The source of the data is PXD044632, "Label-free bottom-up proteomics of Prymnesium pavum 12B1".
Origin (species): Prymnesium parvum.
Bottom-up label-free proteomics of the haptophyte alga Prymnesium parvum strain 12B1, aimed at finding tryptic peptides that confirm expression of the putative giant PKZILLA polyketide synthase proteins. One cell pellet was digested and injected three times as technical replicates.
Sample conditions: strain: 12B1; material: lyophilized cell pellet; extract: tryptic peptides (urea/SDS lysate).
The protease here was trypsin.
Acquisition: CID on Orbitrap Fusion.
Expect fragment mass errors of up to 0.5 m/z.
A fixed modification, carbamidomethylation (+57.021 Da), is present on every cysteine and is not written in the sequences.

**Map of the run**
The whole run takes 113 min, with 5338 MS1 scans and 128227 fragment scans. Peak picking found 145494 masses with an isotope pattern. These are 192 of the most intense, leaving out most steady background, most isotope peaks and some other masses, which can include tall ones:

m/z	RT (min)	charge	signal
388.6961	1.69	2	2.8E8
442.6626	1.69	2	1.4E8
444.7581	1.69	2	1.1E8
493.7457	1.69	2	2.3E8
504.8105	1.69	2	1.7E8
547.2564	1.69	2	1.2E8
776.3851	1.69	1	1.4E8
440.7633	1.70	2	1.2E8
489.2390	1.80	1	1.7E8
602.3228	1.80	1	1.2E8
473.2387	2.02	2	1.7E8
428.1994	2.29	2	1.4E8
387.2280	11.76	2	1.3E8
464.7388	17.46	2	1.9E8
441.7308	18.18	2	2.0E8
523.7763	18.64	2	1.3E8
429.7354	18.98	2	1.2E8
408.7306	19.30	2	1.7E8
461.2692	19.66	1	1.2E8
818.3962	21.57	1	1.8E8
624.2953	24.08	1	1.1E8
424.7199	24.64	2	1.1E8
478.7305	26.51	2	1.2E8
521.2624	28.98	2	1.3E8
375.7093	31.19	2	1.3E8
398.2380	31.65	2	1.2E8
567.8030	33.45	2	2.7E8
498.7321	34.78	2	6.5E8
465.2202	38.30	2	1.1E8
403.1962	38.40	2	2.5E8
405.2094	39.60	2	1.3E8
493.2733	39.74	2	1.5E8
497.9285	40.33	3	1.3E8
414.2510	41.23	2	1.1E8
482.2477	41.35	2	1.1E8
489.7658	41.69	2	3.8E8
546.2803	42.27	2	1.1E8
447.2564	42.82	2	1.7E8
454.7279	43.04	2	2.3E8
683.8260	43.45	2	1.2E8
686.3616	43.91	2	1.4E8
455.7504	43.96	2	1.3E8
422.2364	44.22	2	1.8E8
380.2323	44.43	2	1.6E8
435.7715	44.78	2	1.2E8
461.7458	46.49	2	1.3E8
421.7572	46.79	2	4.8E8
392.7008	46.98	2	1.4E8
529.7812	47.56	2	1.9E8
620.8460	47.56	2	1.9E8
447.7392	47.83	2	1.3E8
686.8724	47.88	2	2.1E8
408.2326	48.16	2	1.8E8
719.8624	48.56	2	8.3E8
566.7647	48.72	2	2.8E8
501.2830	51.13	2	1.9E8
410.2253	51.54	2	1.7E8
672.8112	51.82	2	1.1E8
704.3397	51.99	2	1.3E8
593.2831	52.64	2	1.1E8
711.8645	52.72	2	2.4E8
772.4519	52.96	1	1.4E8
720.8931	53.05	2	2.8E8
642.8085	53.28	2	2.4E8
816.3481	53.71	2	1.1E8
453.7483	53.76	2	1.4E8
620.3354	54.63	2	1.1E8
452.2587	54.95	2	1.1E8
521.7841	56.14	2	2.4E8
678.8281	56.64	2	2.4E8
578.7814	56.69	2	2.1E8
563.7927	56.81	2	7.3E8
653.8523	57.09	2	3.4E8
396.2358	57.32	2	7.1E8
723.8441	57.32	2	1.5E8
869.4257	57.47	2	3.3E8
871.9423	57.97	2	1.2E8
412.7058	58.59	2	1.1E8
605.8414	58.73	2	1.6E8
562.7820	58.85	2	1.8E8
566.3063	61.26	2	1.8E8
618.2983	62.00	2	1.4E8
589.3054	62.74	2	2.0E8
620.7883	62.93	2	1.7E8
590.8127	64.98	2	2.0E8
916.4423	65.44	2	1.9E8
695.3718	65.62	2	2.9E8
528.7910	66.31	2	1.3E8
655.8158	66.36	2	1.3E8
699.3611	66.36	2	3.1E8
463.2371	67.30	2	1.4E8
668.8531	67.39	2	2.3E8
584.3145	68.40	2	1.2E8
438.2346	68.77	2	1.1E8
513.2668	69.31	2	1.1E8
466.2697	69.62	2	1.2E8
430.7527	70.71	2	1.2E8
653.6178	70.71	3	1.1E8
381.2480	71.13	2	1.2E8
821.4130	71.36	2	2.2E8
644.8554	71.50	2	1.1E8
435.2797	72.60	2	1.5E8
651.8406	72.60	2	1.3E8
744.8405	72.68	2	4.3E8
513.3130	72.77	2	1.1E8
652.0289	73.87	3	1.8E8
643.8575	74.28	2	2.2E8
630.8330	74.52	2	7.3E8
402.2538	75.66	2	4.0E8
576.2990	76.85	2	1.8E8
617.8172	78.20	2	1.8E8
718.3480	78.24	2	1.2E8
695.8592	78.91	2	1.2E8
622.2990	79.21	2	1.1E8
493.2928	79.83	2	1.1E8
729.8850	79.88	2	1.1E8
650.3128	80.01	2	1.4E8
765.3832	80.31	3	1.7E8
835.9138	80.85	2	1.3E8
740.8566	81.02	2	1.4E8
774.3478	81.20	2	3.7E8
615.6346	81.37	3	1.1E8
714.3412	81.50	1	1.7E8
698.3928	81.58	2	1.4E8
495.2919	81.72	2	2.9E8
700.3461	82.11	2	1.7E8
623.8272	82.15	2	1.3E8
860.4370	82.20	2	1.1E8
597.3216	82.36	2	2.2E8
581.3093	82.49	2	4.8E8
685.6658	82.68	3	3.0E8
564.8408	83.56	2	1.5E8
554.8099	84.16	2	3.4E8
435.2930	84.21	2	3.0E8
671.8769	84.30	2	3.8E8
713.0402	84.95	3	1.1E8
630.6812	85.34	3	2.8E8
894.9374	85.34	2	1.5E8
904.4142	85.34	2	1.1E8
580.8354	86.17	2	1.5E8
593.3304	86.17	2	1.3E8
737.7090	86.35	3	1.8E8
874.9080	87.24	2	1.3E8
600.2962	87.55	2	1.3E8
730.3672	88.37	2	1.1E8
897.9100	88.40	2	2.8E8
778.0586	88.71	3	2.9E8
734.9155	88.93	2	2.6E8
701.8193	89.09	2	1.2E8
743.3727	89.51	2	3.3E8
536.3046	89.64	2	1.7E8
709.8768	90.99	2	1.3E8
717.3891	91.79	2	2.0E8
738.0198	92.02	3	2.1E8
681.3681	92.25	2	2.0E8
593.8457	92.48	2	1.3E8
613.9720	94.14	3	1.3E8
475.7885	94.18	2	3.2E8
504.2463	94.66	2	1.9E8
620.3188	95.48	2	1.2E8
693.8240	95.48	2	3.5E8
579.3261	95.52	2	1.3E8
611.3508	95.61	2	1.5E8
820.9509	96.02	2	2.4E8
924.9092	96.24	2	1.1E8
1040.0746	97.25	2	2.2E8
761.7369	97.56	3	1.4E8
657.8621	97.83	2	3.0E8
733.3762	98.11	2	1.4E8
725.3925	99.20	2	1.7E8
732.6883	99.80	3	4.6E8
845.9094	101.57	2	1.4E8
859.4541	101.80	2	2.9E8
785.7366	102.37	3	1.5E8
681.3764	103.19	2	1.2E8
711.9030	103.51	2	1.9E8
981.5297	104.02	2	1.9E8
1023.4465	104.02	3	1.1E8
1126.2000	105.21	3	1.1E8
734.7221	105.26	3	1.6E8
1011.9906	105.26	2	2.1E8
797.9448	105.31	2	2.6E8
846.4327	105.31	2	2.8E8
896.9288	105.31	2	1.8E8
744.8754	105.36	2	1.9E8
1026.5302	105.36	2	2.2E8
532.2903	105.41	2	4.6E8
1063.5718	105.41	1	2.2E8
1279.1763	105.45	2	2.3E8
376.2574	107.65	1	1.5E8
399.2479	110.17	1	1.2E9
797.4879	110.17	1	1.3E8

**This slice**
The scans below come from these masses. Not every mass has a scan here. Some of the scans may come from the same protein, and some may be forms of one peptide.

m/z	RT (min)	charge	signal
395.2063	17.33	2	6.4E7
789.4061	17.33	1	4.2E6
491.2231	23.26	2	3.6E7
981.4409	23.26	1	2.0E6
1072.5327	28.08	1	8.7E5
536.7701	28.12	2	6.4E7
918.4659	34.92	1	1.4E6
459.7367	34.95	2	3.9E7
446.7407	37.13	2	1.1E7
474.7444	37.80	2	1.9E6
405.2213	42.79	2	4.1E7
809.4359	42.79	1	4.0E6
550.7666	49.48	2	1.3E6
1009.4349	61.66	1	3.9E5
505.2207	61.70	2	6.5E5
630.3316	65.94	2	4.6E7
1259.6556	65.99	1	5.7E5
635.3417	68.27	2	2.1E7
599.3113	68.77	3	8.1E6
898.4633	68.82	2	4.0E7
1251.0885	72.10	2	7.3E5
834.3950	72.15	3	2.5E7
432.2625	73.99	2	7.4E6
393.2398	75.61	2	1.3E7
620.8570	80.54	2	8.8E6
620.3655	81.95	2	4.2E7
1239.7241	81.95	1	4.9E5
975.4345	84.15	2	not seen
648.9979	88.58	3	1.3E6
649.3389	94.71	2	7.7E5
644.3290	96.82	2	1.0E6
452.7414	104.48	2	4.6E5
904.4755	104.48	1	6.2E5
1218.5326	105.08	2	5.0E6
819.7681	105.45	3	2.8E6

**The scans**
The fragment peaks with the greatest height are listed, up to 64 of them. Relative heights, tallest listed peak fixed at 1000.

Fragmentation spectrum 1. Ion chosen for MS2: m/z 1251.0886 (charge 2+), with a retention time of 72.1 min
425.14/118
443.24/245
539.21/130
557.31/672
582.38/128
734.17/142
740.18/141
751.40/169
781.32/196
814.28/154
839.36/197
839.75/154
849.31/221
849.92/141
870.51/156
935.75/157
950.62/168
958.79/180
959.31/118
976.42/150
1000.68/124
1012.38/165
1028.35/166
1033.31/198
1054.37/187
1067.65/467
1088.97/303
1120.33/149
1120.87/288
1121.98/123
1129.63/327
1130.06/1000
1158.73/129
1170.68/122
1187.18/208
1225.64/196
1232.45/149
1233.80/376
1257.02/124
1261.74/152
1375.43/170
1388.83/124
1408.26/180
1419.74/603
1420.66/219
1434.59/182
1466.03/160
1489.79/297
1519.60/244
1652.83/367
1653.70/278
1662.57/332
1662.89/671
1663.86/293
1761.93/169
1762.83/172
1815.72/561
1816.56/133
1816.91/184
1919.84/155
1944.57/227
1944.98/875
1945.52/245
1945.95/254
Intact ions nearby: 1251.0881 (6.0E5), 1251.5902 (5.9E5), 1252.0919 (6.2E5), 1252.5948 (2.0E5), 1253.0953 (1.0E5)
Putative IDs:
  KPEGGLSAVGGNSAYTYYEPTDPK (0.99)
From: DUF6815 domain-containing protein (AB1Y20_002247, A0AB34J8L2)
Fragment ions:
- 1944.98: b19
- 557.31: y5
- 1662.89: y15
- 1815.72: b18
- 1067.65: b12
- 1652.83: b17
- 1129.63: b22++ or y22-H2O++
- 1489.79: b16
- 1663.86: y15 iso1
- 1653.70: b17 iso1
- 443.24: y4-NH3
- 849.31: y7
- 1187.18: y23++
- 839.36: b9
- 1225.64: b14
- 1434.59: y12
- 1762.83: y16 iso1
- 1761.93: y16
- 1012.38: y8
- 1919.84: y18
- 740.18: b8
- 1816.56: b18 iso1
- 582.38: b6
- 1388.83: b15

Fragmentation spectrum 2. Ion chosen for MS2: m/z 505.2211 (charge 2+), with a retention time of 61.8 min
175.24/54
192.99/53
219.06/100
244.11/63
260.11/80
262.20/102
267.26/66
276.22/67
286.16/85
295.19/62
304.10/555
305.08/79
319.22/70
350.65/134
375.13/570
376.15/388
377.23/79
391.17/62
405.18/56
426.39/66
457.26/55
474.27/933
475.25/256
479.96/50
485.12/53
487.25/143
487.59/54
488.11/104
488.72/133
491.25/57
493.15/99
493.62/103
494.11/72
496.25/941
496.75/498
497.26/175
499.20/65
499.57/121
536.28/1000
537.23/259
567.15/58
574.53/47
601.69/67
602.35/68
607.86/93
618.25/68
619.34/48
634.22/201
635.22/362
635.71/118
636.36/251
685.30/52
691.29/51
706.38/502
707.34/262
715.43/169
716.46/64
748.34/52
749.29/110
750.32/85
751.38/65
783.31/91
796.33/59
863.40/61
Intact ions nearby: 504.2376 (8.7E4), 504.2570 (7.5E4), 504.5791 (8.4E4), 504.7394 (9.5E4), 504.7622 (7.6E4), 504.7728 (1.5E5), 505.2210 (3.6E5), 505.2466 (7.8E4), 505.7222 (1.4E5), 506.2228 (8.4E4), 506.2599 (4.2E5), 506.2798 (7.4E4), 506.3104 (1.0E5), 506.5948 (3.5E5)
Putative IDs:
  [Formyl]-FQAVCGGDK (0.90)
From: DUF6815 domain-containing protein (AB1Y20_002247, A0AB34J8L2)
Fragment ions:
- 536.28: y5
- 496.25: p-H2O++
- 474.27: b4
- 375.13: b3
- 304.10: b2
- 706.38: y7
- 376.15: y4
- 635.22: y6
- 707.34: y7 iso1
- 537.23: y5 iso1
- 475.25: b4 iso1
- 634.22: b5
- 262.20: y2
- 286.16: b2-H2O
- 377.23: y4 iso1
- 319.22: y3
- 618.25: y6-NH3
- 276.22: a2
- 244.11: y2-H2O
- 863.40: b8
- 457.26: b4-NH3
- 748.34: b7
- 691.29: b6

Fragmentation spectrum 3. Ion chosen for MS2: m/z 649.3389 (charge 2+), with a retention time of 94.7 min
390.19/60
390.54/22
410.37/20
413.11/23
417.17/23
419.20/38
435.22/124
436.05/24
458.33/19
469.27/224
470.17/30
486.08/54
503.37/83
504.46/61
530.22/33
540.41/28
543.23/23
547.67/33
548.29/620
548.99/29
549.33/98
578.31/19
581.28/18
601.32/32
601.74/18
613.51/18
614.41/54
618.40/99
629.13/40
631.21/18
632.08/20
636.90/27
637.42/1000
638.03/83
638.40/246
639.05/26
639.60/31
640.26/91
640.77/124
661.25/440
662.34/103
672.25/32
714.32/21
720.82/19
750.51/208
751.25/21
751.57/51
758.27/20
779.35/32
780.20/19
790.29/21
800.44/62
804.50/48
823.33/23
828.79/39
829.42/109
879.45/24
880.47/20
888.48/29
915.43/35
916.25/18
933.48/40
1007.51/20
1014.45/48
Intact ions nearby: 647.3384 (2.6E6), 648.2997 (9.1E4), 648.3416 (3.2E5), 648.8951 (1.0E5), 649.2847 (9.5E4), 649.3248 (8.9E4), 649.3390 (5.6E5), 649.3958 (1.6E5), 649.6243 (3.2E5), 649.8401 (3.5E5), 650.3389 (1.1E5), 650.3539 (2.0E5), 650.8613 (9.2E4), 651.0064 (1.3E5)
Putative IDs:
  [Formyl]-YNELLPAPPGAK (0.40)
  something unlisted (0.60)
From: DUF6815 domain-containing protein (AB1Y20_002247, A0AB34J8L2), if the peptide is right
Fragment ions:
- 637.42: y7
- 548.29: b4
- 661.25: b5
- 469.27: y5
- 750.51: y8
- 435.22: b3
- 829.42: b7
- 662.34: b5 iso1
- 640.26: p-H2O++
- 530.22: b4-H2O
- 470.17: y5 iso1
- 540.41: y6
- 436.05: b3 iso1
- 417.17: b3-H2O

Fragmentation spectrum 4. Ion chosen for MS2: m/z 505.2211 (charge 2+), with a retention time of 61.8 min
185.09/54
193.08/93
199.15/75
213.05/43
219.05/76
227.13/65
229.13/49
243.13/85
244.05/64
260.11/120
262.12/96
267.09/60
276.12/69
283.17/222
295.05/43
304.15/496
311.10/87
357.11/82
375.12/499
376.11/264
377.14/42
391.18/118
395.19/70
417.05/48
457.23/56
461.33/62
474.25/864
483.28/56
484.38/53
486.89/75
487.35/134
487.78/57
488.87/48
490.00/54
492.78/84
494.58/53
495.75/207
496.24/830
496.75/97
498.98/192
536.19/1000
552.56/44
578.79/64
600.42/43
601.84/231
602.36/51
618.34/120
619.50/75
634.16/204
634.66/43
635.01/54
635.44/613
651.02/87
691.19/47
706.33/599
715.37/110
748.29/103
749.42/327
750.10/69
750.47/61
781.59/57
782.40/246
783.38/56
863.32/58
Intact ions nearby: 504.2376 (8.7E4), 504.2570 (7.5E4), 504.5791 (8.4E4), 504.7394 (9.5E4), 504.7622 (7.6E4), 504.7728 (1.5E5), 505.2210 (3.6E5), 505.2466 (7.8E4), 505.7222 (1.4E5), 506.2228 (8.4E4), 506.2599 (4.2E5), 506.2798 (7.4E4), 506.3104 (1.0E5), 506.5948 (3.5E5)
The same precursor as scan 2 and at about the same time. The peaks in common include that scan's b5, b6, b7, b8, y2, y5, y6 and y7.
Putative IDs:
  [Formyl]-FQAVCGGDK (0.90)
From: DUF6815 domain-containing protein (AB1Y20_002247, A0AB34J8L2)
Fragment ions:
- 536.19: y5
- 474.25: b4
- 496.24: p-H2O++
- 635.44: y6
- 706.33: y7
- 375.12: b3
- 304.15: b2
- 634.16: b5
- 748.29: b7
- 262.12: y2
- 357.11: b3-H2O
- 276.12: a2
- 863.32: b8
- 457.23: b4-NH3
- 691.19: b6

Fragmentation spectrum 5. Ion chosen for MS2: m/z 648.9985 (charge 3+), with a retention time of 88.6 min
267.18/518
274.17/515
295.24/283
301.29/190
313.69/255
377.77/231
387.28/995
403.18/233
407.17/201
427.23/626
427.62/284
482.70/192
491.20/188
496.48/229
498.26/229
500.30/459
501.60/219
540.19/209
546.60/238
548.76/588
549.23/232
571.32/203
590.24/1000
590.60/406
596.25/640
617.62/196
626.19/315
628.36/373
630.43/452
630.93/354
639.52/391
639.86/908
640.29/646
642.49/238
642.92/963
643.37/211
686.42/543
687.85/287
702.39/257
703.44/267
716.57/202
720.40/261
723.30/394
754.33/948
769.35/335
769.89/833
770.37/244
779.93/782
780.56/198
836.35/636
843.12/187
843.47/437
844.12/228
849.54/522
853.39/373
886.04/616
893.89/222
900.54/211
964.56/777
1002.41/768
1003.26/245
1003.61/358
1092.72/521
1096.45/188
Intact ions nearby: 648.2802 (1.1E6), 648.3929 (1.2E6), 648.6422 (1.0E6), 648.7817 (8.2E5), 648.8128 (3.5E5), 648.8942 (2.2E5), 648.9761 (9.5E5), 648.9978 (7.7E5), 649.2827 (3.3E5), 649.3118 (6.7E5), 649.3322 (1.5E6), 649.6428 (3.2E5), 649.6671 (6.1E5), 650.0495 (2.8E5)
Putative IDs:
  HAAFAQQVQDYDALIVR (0.99)
From: DUF6815 domain-containing protein (AB1Y20_002247, A0AB34J8L2)
Fragment ions:
- 387.28: y3
- 754.33: b7
- 779.93: b14++
- 964.56: y8
- 596.25: y10++
- 836.35: b15++
- 886.04: b16++
- 548.76: b10++
- 686.42: y6
- 849.54: y7
- 1092.72: y9
- 274.17: y2
- 500.30: y4
- 630.43: b11++
- 723.30: b13++
- 853.39: b8
- 687.85: b12++
- 427.62: b8++
- 313.69: b6++
- 377.77: b7++
- 498.26: b5
- 571.32: y5
- 491.20: b9++
- 1096.45: b10

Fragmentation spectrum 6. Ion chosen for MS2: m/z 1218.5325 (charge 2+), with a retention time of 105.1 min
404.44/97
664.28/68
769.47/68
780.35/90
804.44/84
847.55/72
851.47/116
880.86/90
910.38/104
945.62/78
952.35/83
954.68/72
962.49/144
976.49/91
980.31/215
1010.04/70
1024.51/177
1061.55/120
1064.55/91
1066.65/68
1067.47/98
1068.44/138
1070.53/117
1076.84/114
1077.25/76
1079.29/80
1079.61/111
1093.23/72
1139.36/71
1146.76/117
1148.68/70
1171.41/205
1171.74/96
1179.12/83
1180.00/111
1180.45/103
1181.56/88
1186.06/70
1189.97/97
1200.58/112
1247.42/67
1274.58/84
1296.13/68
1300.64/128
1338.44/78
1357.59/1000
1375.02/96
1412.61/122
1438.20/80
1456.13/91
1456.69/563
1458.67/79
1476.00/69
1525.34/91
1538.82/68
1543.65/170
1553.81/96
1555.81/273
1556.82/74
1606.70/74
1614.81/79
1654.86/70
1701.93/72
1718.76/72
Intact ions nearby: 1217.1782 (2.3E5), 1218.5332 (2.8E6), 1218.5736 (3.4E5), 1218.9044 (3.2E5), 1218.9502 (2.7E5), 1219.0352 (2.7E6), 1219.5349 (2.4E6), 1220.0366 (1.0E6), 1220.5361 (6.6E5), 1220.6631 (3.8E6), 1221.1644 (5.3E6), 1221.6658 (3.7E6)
Putative IDs:
  TDGVDTEYVVGEFNCSCVGISK (0.90)
From: DUF6815 domain-containing protein (AB1Y20_002247, A0AB34J8L2)
Fragment ions:
- 1357.59: y12
- 1456.69: y13
- 1555.81: y14
- 980.31: b9
- 1171.41: y10
- 1024.51: y9
- 962.49: b9-H2O
- 1300.64: y11
- 1412.61: b13
- 1061.55: b10-H2O
- 1079.61: b10
- 910.38: y8
- 404.44: y4
- 952.35: a9
- 1556.82: y14 iso1
- 1701.93: y15-NH3
- 1718.76: y15
- 1538.82: y14-NH3
- 769.47: y14-H2O++
- 1247.42: b12-H2O

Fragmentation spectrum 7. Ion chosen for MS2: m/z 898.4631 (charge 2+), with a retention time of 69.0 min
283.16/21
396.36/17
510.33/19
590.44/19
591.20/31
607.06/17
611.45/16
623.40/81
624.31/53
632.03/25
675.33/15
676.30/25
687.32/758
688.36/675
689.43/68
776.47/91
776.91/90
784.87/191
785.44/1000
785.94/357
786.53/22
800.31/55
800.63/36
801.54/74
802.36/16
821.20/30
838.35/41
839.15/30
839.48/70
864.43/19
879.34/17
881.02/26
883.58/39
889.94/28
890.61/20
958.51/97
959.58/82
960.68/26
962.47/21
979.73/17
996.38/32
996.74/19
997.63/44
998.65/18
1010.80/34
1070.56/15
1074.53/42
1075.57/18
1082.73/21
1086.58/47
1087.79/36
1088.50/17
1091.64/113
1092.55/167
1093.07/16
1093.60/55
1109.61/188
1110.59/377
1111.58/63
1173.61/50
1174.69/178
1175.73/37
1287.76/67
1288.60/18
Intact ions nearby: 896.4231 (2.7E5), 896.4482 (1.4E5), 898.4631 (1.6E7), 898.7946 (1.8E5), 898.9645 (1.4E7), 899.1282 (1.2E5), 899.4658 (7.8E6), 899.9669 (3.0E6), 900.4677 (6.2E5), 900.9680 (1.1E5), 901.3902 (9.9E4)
Putative IDs:
  INPGQLSQGTLPGTQER (0.99)
From: DUF6815 domain-containing protein (AB1Y20_002247, A0AB34J8L2)
Fragment ions:
- 687.32: y6
- 784.87: y15++
- 1109.61: b11
- 1092.55: b11-NH3
- 1091.64: b11-H2O
- 958.51: y9
- 623.40: b6
- 800.31: y7
- 1173.61: y11
- 1086.58: y10
- 838.35: b8
- 883.58: y8-H2O
- 996.38: b10
- 510.33: b5

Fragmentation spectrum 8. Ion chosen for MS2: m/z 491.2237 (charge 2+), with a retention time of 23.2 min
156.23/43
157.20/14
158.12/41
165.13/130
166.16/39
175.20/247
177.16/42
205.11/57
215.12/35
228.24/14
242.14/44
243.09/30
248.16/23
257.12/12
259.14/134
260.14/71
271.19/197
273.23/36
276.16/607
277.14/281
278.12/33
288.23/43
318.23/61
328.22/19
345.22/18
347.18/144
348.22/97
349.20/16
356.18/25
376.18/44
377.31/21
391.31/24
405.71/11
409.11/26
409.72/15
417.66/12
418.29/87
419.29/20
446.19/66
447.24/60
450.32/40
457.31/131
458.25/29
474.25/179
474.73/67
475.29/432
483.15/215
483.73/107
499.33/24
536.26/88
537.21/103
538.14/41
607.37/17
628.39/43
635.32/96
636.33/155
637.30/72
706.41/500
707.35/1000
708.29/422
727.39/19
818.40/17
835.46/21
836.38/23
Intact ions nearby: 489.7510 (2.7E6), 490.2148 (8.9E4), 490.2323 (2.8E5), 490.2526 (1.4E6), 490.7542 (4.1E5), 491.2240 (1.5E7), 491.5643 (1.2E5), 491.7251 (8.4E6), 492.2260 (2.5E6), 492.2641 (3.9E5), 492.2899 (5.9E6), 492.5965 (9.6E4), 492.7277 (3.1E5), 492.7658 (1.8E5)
Relative to scan 2, the neutral mass is about 27.99 Da lighter. Recurring here: that scan's y4, y5, y6 and y7. Shifted by that mass: scan 2's b2 to 276.16, b3 to 347.18, b4 to 446.19, b8 to 835.46.
Putative IDs:
  FQAVCGGDK (0.99)
From: DUF6815 domain-containing protein (AB1Y20_002247, A0AB34J8L2)
Fragment ions:
- 276.16: b2
- 706.41: y7
- 347.18: b3
- 259.14: b2-NH3
- 635.32: y6
- 536.26: y5
- 446.19: b4
- 318.23: y6++
- 376.18: y4
- 248.16: a2
- 835.46: b8

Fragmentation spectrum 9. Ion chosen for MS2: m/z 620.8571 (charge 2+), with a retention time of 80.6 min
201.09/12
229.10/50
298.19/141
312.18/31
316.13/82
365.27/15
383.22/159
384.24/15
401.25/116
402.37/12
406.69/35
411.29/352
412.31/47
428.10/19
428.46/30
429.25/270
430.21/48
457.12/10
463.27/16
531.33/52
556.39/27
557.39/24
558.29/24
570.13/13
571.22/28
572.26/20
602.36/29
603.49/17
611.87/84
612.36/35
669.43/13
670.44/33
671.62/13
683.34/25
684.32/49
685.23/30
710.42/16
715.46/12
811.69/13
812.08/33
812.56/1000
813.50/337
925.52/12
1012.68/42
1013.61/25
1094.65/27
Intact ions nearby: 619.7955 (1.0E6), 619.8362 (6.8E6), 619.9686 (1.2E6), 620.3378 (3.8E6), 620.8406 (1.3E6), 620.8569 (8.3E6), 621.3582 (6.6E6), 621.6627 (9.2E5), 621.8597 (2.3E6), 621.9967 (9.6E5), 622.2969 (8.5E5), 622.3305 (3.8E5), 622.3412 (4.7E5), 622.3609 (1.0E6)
Putative IDs:
  IDSIPIAN[Deamidated]GVIK (0.95)
From: DUF6815 domain-containing protein (AB1Y20_002247, A0AB34J8L2)
Fragment ions:
- 812.56: y8
- 411.29: b4-H2O
- 813.50: y8 iso1
- 429.25: b4
- 298.19: b3-H2O
- 401.25: a4
- 611.87: p-H2O++
- 316.13: b3
- 531.33: y5
- 229.10: b2
- 430.21: b4 iso1
- 412.31: b4-H2O iso1
- 1012.68: y10
- 406.69: y8++
- 602.36: y6
- 1094.65: b11
- 1013.61: y10 iso1
- 710.42: b7
- 201.09: a2

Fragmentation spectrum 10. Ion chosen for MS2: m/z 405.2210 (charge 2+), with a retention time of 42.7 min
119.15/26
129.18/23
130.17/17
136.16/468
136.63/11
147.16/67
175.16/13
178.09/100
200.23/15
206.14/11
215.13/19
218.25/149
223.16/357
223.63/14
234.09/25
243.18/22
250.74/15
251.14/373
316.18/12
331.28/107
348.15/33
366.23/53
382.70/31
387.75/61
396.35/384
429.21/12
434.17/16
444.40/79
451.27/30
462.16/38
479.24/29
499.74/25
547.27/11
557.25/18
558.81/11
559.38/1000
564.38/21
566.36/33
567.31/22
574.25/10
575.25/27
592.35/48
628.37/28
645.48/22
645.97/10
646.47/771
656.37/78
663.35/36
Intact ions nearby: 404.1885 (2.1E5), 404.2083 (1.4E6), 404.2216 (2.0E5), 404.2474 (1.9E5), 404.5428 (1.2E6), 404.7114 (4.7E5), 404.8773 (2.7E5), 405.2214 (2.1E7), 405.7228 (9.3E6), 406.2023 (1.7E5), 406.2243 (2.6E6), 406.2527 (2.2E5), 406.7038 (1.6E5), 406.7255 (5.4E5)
Putative IDs:
  YSDLLAK (0.99)
From: DUF6815 domain-containing protein (AB1Y20_002247, A0AB34J8L2)
Fragment ions:
- 559.38: y5
- 646.47: y6
- 396.35: p-H2O++
- 251.14: b2
- 223.16: a2
- 218.25: y2
- 331.28: y3
- 444.40: y4
- 147.16: y1
- 366.23: b3
- 592.35: b5
- 663.35: b6
- 348.15: b3-H2O
- 451.27: a4
- 479.24: b4
- 628.37: y6-H2O
- 129.18: y1-H2O
- 645.48: b6-H2O
- 564.38: a5

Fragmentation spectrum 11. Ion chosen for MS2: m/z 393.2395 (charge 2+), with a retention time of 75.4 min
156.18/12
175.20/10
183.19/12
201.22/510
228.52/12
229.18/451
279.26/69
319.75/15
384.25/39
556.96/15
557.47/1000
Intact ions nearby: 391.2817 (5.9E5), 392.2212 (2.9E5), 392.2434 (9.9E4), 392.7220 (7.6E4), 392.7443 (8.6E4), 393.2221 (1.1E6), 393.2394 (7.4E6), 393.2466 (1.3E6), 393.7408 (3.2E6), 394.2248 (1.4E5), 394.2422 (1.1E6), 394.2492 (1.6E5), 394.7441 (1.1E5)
Putative IDs:
  DIPSLLK (0.30)
  something unlisted (0.70)
From: DUF6815 domain-containing protein (AB1Y20_002247, A0AB34J8L2), if the peptide is right
Fragment ions:
- 557.47: y5
- 201.22: a2
- 229.18: b2
- 279.26: y5++
- 384.25: p-H2O++

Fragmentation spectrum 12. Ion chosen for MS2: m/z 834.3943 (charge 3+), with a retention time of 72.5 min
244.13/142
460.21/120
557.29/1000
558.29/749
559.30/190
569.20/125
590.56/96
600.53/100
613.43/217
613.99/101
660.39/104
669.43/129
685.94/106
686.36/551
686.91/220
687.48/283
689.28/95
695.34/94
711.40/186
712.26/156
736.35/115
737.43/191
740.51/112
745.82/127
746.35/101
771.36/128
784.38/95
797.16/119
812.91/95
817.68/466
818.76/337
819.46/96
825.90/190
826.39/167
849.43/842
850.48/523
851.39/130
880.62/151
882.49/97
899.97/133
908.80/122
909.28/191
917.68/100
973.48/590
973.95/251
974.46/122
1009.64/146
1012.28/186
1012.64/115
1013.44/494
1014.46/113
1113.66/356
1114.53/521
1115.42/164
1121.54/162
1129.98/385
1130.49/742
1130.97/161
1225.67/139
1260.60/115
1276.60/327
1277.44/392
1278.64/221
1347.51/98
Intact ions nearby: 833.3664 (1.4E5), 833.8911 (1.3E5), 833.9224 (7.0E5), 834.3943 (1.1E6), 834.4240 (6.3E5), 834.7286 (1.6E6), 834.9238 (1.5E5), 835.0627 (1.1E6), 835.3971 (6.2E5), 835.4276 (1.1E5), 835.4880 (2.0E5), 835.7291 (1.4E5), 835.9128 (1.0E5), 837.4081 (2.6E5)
The same neutral mass as scan 1, at another charge and at about the same time. The peaks in common include that scan's b8, b14, y5 and y7.
Putative IDs:
  KPEGGLSAVGGNSAYTYYEPTDPK (0.90)
From: DUF6815 domain-containing protein (AB1Y20_002247, A0AB34J8L2)
Fragment ions:
- 557.29: y5
- 849.43: y7
- 686.36: y6
- 850.48: y7 iso1
- 1129.98: b22++
- 1113.66: y9
- 1276.60: y10
- 613.43: b14++
- 244.13: y2
- 1225.67: b14
- 669.43: b7
- 460.21: y4
- 736.35: b16-H2O++
- 1012.64: b20-H2O++ or y8
- 740.51: b8
- 685.94: b15-H2O++
- 1347.51: y11
- 695.34: b15++

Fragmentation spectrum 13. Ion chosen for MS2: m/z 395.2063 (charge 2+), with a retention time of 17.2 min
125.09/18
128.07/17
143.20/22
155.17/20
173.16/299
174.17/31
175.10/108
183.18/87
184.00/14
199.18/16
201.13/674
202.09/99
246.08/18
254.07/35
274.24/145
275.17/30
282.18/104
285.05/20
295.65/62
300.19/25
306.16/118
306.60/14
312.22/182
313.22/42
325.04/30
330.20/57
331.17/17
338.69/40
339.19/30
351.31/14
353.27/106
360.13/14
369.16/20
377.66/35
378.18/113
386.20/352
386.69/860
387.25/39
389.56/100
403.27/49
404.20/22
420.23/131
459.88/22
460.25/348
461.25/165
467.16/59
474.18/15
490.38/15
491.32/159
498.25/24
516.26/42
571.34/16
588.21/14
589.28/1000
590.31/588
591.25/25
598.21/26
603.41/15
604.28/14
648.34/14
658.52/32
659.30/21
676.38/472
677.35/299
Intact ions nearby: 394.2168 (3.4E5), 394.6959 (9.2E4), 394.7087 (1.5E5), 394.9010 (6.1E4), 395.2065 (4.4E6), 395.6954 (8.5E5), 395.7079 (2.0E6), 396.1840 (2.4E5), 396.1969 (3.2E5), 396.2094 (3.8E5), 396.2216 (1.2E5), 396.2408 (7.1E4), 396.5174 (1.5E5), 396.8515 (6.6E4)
Putative IDs:
  ISEGEVR (0.99)
From: DUF6815 domain-containing protein (AB1Y20_002247, A0AB34J8L2)
Fragment ions:
- 589.28: y5
- 386.69: p-H2O++
- 201.13: b2
- 676.38: y6
- 460.25: y4
- 173.16: a2
- 312.22: b3-H2O
- 274.24: y2
- 175.10: y1
- 183.18: b2-H2O
- 330.20: b3
- 403.27: y3
- 516.26: b5
- 338.69: y6++
- 498.25: b5-H2O
- 369.16: b4-H2O

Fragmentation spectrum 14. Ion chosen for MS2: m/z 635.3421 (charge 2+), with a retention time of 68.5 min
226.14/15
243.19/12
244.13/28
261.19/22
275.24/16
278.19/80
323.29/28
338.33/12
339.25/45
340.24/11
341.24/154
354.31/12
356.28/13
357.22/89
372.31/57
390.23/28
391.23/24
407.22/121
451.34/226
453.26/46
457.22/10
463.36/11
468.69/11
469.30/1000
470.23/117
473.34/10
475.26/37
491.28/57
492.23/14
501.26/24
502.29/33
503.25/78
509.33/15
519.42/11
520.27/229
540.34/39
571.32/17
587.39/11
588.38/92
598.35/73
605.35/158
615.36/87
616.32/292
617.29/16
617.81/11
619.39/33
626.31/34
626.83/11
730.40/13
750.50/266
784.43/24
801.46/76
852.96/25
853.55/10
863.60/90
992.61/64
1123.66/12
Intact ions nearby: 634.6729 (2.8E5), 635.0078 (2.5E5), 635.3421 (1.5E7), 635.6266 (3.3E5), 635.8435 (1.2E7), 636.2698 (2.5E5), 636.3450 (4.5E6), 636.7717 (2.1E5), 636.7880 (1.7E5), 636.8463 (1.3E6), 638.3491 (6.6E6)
Putative IDs:
  YNELLPAPPGAK (0.99)
From: DUF6815 domain-containing protein (AB1Y20_002247, A0AB34J8L2)
Fragment ions:
- 469.30: y5
- 616.32: b5-NH3
- 750.50: y8
- 520.27: b4
- 451.34: y5-H2O
- 605.35: a5
- 407.22: b3
- 470.23: y5 iso1
- 863.60: y9
- 615.36: b5-H2O
- 278.19: b2
- 503.25: b4-NH3
- 801.46: b7
- 992.61: y10
- 372.31: y4
- 540.34: y6
- 626.31: p-H2O++
- 502.29: b4-H2O
- 619.39: y7-H2O
- 390.23: b3-NH3
- 784.43: b7-NH3
- 261.19: b2-NH3
- 617.29: b5-NH3 iso1
- 275.24: y3
- 730.40: b6
- 1123.66: b11

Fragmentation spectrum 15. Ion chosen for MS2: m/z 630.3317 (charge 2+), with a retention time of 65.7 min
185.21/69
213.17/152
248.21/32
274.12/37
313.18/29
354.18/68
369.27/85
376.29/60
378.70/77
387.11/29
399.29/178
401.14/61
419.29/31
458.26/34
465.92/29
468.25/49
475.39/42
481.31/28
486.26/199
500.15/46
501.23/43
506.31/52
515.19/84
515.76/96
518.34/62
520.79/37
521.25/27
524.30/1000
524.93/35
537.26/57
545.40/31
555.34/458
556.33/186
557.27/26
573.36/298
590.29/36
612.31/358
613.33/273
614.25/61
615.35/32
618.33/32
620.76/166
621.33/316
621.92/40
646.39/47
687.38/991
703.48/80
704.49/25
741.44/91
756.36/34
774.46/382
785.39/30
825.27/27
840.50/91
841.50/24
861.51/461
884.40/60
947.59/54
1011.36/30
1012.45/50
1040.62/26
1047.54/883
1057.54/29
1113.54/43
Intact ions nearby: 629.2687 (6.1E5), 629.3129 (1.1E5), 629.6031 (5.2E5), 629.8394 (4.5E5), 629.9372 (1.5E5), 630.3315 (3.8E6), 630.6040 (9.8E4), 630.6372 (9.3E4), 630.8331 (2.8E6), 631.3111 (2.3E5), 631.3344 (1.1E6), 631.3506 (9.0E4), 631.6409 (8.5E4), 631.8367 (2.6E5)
Putative IDs:
  LVWSSPDVQTK (0.99)
From: DUF6815 domain-containing protein (AB1Y20_002247, A0AB34J8L2)
Fragment ions:
- 524.30: y9++
- 687.38: y6
- 1047.54: y9
- 861.51: y8
- 555.34: b5-H2O
- 774.46: y7
- 621.33: p-H2O++
- 573.36: b5
- 486.26: b4
- 556.33: b5-H2O iso1
- 399.29: b3
- 213.17: b2
- 515.19: y9-H2O++
- 185.21: a2
- 376.29: y3
- 884.40: b8
- 1012.45: b9
- 468.25: b4-H2O
- 1113.54: b10
- 475.39: y4
- 590.29: y5
- 756.36: y7-H2O
- 248.21: y2
- 785.39: b7

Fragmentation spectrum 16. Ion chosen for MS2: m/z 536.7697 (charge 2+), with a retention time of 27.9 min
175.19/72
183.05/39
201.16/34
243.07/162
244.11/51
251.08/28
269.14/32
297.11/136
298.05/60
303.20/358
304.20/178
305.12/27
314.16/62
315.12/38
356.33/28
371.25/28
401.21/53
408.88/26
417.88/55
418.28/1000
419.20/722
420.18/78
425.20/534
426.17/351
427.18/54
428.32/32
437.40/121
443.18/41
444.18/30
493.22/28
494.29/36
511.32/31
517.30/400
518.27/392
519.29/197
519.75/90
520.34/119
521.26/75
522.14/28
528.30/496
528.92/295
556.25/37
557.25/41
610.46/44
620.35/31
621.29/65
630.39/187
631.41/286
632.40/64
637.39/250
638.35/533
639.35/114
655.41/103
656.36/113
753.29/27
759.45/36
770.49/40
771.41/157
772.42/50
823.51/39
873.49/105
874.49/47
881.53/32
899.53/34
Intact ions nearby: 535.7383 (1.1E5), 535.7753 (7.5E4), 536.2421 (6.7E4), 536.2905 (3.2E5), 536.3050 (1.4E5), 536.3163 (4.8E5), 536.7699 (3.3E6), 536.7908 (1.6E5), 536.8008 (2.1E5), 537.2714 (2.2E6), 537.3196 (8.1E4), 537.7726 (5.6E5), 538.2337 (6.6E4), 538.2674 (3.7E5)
Putative IDs:
  EAGGQLVDQR (0.99)
From: DUF6815 domain-containing protein (AB1Y20_002247, A0AB34J8L2)
Fragment ions:
- 418.28: y3
- 425.20: b5-H2O
- 638.35: b7-NH3
- 517.30: y4
- 303.20: y2
- 637.39: b7-H2O
- 630.39: y5
- 297.11: b4-H2O
- 639.35: b7-NH3 iso1
- 655.41: b7
- 175.19: y1
- 401.21: y3-NH3
- 443.18: b5
- 770.49: b8
- 183.05: b2-H2O
- 556.25: b6
- 201.16: b2
- 753.29: b8-NH3

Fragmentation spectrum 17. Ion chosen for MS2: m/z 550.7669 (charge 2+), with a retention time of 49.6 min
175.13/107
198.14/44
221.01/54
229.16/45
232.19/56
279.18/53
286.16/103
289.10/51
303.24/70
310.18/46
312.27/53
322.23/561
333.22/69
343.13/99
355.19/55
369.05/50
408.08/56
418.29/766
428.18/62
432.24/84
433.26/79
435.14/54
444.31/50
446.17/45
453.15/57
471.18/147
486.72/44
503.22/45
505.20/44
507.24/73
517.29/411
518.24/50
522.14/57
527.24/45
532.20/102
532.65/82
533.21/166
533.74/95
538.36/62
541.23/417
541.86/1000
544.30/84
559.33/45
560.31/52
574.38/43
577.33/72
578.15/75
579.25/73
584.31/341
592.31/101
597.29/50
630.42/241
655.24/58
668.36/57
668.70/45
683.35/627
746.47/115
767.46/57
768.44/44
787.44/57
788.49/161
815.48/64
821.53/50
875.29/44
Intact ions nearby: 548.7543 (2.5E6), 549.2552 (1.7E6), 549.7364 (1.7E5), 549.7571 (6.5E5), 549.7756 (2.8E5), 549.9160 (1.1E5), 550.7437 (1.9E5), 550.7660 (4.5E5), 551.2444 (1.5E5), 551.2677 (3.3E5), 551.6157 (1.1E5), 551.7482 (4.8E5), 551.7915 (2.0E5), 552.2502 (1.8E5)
Relative to scan 16, this peptide measures about 27.99 Da heavier. Shared peaks include scan 16's y1, y2, y3, y4 and y5. Shifted by that mass: that scan's b2 to 229.16, b5 to 471.18, b6 to 584.31, b7 to 683.35.
Putative IDs:
  [Formyl]-EAGGQLVDQR (0.85)
  something unlisted (0.15)
From: DUF6815 domain-containing protein (AB1Y20_002247, A0AB34J8L2)
Fragment ions:
- 541.86: p-H2O++
- 418.29: y3
- 683.35: b7
- 517.29: y4
- 584.31: b6
- 630.42: y5
- 471.18: b5
- 175.13: y1
- 286.16: b3
- 343.13: b4
- 303.24: y2
- 815.48: y7
- 453.15: b5-H2O
- 518.24: y4 iso1
- 229.16: b2

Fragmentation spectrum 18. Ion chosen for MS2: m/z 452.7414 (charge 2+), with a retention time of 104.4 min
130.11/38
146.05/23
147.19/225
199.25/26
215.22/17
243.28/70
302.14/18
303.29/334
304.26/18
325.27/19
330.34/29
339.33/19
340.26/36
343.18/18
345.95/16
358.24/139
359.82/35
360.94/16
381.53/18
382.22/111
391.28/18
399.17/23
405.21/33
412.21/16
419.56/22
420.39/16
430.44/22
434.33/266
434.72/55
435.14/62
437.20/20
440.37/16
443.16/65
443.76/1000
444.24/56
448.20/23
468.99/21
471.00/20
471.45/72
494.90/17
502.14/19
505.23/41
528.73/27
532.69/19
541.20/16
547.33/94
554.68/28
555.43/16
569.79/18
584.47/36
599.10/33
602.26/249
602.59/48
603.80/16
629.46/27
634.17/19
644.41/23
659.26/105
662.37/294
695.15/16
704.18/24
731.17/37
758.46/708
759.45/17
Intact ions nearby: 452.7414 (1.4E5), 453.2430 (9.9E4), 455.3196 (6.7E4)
Putative IDs:
  [Formyl]-LTDLMGVK (0.90)
From: DUF6815 domain-containing protein (AB1Y20_002247, A0AB34J8L2)
Fragment ions:
- 443.76: p-H2O++
- 758.46: b7
- 303.29: y3
- 662.37: y6
- 434.33: y4
- 602.26: b5
- 147.19: y1
- 358.24: b3
- 382.22: y7++
- 659.26: b6
- 547.33: y5
- 471.45: b4
- 243.28: b2
- 130.11: y1-NH3
- 340.26: b3-H2O
- 584.47: b5-H2O
- 330.34: a3
- 644.41: y6-H2O
- 759.45: b7 iso1

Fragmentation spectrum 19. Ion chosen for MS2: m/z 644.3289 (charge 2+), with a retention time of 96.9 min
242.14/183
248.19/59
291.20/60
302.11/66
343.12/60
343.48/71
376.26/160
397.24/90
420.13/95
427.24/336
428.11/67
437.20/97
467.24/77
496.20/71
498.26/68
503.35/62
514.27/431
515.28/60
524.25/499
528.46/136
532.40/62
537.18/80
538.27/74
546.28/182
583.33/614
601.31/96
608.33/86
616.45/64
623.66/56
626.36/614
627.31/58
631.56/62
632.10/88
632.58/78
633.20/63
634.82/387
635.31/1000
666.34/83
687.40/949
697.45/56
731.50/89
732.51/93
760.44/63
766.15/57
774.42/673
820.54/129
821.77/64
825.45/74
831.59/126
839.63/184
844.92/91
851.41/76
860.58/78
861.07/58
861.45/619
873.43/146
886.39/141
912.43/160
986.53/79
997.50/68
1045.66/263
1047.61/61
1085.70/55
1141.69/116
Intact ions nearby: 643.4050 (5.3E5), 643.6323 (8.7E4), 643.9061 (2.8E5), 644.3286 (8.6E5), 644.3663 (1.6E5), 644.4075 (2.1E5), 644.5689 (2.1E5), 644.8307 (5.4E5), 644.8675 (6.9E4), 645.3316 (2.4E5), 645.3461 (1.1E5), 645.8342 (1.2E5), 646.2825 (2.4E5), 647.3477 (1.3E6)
Compared with scan 15, this peptide measures about 27.99 Da heavier. Shared peaks include scan 15's y2, y3, y6, y7, y8, y9 and y9++. Shifted by that mass: that scan's b3 to 427.24, b4 to 514.27, b5 to 601.31, b8 to 912.43, b10 to 1141.69.
Putative IDs:
  [Formyl]-LVWSSPDVQTK (0.85)
  something unlisted (0.15)
From: DUF6815 domain-containing protein (AB1Y20_002247, A0AB34J8L2)
Fragment ions:
- 635.31: p-H2O++
- 687.40: y6
- 774.42: y7
- 861.45: y8
- 583.33: b5-H2O
- 524.25: y9++
- 514.27: b4
- 427.24: b3
- 912.43: b8
- 376.26: y3
- 1141.69: b10
- 601.31: b5
- 496.20: b4-H2O
- 428.11: b3 iso1
- 1047.61: y9
- 515.28: b4 iso1
- 248.19: y2

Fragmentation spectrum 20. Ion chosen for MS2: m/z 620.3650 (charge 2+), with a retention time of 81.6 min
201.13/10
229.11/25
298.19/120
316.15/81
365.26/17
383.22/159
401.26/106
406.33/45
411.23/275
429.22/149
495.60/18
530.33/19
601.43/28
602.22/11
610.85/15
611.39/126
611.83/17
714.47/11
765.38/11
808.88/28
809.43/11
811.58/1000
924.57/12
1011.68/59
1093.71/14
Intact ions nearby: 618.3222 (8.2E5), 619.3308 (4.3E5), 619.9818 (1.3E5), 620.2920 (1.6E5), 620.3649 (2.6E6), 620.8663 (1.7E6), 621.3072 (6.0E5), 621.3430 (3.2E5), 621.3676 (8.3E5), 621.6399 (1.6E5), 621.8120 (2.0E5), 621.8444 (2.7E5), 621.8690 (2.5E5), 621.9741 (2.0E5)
Relative to scan 9, the neutral mass is about 0.98 Da lighter. Recurring here: scan 9's b2, b3, b4 and y8++.
Putative IDs:
  IDSIPIANGVIK (0.99)
From: DUF6815 domain-containing protein (AB1Y20_002247, A0AB34J8L2)
Fragment ions:
- 811.58: y8
- 411.23: b4-H2O
- 429.22: b4
- 298.19: b3-H2O
- 401.26: a4
- 316.15: b3
- 1011.68: y10
- 406.33: y8++
- 601.43: y6
- 229.11: b2
- 530.33: y5
- 1093.71: b11
- 201.13: a2

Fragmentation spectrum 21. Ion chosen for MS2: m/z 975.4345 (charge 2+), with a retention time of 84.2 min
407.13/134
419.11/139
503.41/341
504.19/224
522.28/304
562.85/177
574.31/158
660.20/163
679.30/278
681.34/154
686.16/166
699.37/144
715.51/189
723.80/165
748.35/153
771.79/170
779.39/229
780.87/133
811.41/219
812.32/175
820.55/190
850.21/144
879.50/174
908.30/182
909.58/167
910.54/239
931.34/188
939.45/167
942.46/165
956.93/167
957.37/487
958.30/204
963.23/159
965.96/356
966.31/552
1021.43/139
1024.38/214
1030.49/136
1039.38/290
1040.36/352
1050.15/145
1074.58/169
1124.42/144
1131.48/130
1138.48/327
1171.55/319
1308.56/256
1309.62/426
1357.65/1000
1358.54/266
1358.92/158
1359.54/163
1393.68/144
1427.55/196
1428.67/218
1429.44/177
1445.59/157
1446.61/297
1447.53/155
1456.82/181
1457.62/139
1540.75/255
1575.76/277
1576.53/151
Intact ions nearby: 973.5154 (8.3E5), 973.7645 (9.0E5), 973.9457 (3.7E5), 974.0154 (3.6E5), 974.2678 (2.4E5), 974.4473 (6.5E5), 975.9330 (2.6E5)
Putative IDs:
  TEYVVGEFNCSCVGISK selected as M+1 (0.45)
  something unlisted (0.55)
From: DUF6815 domain-containing protein (AB1Y20_002247, A0AB34J8L2), if the peptide is right
Fragment ions:
- 1357.65: y12
- 966.31: p-H2O++
- 503.41: y5
- 1171.55: y10
- 1446.61: b12
- 1039.38: b9
- 679.30: y12++
- 1358.54: y12 iso1
- 910.54: y8
- 1428.67: b12-H2O
- 1024.38: y9
- 1456.82: y13
- 574.31: b5-H2O
- 1447.53: b12 iso1
- 1021.43: b9-H2O

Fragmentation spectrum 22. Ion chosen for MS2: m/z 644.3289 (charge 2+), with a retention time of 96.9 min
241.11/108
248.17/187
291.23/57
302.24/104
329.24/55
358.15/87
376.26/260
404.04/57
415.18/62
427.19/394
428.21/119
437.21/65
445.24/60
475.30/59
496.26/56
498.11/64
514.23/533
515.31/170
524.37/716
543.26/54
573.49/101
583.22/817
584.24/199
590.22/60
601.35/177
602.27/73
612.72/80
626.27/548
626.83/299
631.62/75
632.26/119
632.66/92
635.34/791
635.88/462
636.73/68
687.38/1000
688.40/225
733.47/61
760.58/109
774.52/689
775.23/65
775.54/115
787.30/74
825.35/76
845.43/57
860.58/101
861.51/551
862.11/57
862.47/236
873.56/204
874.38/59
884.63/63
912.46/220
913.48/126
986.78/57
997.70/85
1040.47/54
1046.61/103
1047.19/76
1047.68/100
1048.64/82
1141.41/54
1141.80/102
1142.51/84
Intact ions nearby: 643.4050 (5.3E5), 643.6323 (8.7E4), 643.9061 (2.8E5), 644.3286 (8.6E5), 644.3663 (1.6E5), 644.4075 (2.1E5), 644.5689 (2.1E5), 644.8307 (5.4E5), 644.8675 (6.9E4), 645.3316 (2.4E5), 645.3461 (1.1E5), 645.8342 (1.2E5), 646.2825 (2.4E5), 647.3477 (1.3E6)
The same precursor as scan 19 and at about the same time. Recurring here: that scan's b5, b8, y2, y3, y6, y7, y8 and y9++.
Putative IDs:
  [Formyl]-LVWSSPDVQTK (0.90)
From: DUF6815 domain-containing protein (AB1Y20_002247, A0AB34J8L2)
Fragment ions:
- 687.38: y6
- 583.22: b5-H2O
- 635.34: p-H2O++
- 524.37: y9++
- 774.52: y7
- 861.51: y8
- 514.23: b4
- 427.19: b3
- 376.26: y3
- 688.40: y6 iso1
- 912.46: b8
- 584.24: b5-H2O iso1
- 248.17: y2
- 601.35: b5
- 515.31: b4 iso1
- 913.48: b8 iso1
- 428.21: b3 iso1
- 241.11: b2
- 358.15: y3-H2O
- 602.27: b5 iso1
- 590.22: y5
- 475.30: y4
- 496.26: b4-H2O
- 1040.47: b9

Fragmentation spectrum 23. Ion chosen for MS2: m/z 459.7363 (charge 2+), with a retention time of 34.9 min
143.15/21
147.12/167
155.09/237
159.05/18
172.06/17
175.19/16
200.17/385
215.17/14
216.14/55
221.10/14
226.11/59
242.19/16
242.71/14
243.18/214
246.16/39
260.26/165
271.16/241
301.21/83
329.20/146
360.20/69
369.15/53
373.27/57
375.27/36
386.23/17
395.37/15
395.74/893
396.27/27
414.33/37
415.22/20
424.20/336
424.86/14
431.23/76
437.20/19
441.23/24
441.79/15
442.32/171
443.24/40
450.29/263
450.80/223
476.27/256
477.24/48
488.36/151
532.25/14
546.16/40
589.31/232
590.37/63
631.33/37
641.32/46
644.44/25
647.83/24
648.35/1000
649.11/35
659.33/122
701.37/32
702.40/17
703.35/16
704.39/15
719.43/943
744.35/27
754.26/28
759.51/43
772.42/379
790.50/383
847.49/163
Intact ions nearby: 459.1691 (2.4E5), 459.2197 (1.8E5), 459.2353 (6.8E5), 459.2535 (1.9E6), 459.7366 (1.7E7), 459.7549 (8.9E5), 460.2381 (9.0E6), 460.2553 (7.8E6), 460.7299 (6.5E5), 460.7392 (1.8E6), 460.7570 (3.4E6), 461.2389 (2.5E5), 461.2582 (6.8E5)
Putative IDs:
  AGAACDIIK (0.99)
From: DUF6815 domain-containing protein (AB1Y20_002247, A0AB34J8L2)
Fragment ions:
- 648.35: y5
- 719.43: y6
- 395.74: y7++
- 200.17: b3
- 790.50: y7
- 772.42: b8
- 424.20: y8++
- 271.16: b4
- 450.80: p-H2O++
- 243.18: y2-NH3 or a4
- 147.12: y1
- 260.26: y2
- 847.49: y8
- 488.36: y4
- 659.33: b7
- 431.23: b5
- 360.20: y6++
- 373.27: y3
- 641.32: b7-H2O
- 546.16: b6
- 701.37: y6-H2O

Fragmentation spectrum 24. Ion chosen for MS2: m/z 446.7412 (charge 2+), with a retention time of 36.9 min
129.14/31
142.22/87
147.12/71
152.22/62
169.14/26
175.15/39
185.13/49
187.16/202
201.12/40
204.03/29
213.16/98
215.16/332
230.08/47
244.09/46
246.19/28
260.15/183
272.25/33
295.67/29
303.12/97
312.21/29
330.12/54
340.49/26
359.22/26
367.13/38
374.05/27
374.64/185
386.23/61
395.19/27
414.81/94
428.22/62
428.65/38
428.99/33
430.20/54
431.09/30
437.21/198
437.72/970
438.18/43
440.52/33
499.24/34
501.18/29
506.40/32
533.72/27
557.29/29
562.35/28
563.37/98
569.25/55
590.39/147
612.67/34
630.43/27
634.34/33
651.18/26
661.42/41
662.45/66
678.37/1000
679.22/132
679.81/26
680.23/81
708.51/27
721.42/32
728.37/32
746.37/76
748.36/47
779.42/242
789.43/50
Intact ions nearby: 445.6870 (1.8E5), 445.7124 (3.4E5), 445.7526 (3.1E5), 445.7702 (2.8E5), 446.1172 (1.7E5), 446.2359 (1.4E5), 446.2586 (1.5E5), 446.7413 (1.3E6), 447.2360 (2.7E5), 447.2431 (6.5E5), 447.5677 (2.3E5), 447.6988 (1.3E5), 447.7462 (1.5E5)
Relative to scan 18, this peptide measures about 12.00 Da lighter. Recurring here: scan 18's y1 and y3. Moved by the same mass: scan 18's b5 to 590.39, b7 to 746.37.
Putative IDs:
  LTDLM[Oxidation]GVK (0.99)
From: DUF6815 domain-containing protein (AB1Y20_002247, A0AB34J8L2)
Fragment ions:
- 678.37: y6
- 437.72: p-H2O++
- 215.16: b2
- 779.42: y7
- 187.16: a2
- 590.39: b5
- 679.22: y6 iso1
- 563.37: y5
- 303.12: y3
- 746.37: b7
- 147.12: y1
- 330.12: b3
- 728.37: b7-H2O
- 129.14: y1-H2O
- 312.21: b3-H2O
- 562.35: a5
- 246.19: y2

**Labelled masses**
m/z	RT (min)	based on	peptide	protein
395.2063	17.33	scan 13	ISEGEVR	DUF6815 domain-containing protein (A0AB34J8L2)
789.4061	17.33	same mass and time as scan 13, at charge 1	ISEGEVR	DUF6815 domain-containing protein (A0AB34J8L2)
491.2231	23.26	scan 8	FQAVCGGDK	DUF6815 domain-containing protein (A0AB34J8L2)
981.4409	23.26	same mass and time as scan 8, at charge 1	FQAVCGGDK	DUF6815 domain-containing protein (A0AB34J8L2)
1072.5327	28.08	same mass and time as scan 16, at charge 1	EAGGQLVDQR	DUF6815 domain-containing protein (A0AB34J8L2)
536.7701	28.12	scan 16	EAGGQLVDQR	DUF6815 domain-containing protein (A0AB34J8L2)
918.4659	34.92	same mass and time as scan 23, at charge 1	AGAACDIIK	DUF6815 domain-containing protein (A0AB34J8L2)
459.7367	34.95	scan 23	AGAACDIIK	DUF6815 domain-containing protein (A0AB34J8L2)
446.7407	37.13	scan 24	LTDLM[Oxidation]GVK	DUF6815 domain-containing protein (A0AB34J8L2)
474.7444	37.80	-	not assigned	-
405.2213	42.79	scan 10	YSDLLAK	DUF6815 domain-containing protein (A0AB34J8L2)
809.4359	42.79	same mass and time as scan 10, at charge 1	YSDLLAK	DUF6815 domain-containing protein (A0AB34J8L2)
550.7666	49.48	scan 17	[Formyl]-EAGGQLVDQR	DUF6815 domain-containing protein (A0AB34J8L2)
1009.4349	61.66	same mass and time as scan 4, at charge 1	[Formyl]-FQAVCGGDK	DUF6815 domain-containing protein (A0AB34J8L2)
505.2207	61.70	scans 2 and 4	[Formyl]-FQAVCGGDK	DUF6815 domain-containing protein (A0AB34J8L2)
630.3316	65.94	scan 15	LVWSSPDVQTK	DUF6815 domain-containing protein (A0AB34J8L2)
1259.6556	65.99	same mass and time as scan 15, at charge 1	LVWSSPDVQTK	DUF6815 domain-containing protein (A0AB34J8L2)
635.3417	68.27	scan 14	YNELLPAPPGAK	DUF6815 domain-containing protein (A0AB34J8L2)
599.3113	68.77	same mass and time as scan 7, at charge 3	INPGQLSQGTLPGTQER	DUF6815 domain-containing protein (A0AB34J8L2)
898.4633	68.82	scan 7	INPGQLSQGTLPGTQER	DUF6815 domain-containing protein (A0AB34J8L2)
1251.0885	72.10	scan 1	KPEGGLSAVGGNSAYTYYEPTDPK	DUF6815 domain-containing protein (A0AB34J8L2)
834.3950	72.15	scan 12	KPEGGLSAVGGNSAYTYYEPTDPK	DUF6815 domain-containing protein (A0AB34J8L2)
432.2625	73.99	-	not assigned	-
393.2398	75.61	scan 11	DIPSLLK (only a guess)	DUF6815 domain-containing protein (A0AB34J8L2), if the peptide is right
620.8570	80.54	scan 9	IDSIPIAN[Deamidated]GVIK	DUF6815 domain-containing protein (A0AB34J8L2)
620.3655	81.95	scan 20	IDSIPIANGVIK	DUF6815 domain-containing protein (A0AB34J8L2)
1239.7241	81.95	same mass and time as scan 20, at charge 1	IDSIPIANGVIK	DUF6815 domain-containing protein (A0AB34J8L2)
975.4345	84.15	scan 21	TEYVVGEFNCSCVGISK selected as M+1 (only a guess)	DUF6815 domain-containing protein (A0AB34J8L2), if the peptide is right
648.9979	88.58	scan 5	HAAFAQQVQDYDALIVR	DUF6815 domain-containing protein (A0AB34J8L2)
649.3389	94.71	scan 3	[Formyl]-YNELLPAPPGAK (only a guess)	DUF6815 domain-containing protein (A0AB34J8L2), if the peptide is right
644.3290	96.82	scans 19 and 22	[Formyl]-LVWSSPDVQTK	DUF6815 domain-containing protein (A0AB34J8L2)
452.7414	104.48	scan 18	[Formyl]-LTDLMGVK	DUF6815 domain-containing protein (A0AB34J8L2)
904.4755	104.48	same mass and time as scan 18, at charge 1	[Formyl]-LTDLMGVK	DUF6815 domain-containing protein (A0AB34J8L2)
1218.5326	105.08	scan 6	TDGVDTEYVVGEFNCSCVGISK	DUF6815 domain-containing protein (A0AB34J8L2)
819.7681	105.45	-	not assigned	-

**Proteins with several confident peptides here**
- Scans 1, 2, 4, 5, 6, 7, 8, 9, 10, 12, 13, 14, 15, 16, 17, 18, 19, 20, 22, 23 and 24: 13 peptides of DUF6815 domain-containing protein (AB1Y20_002247, A0AB34J8L2). These scans cover residues 66-77, 104-124, 130-163, 177-187, 314-323, 328-334, 349-379, 416-446 and 462-469 of its 479 residues. Scans 3, 11 and 21 may belong here too.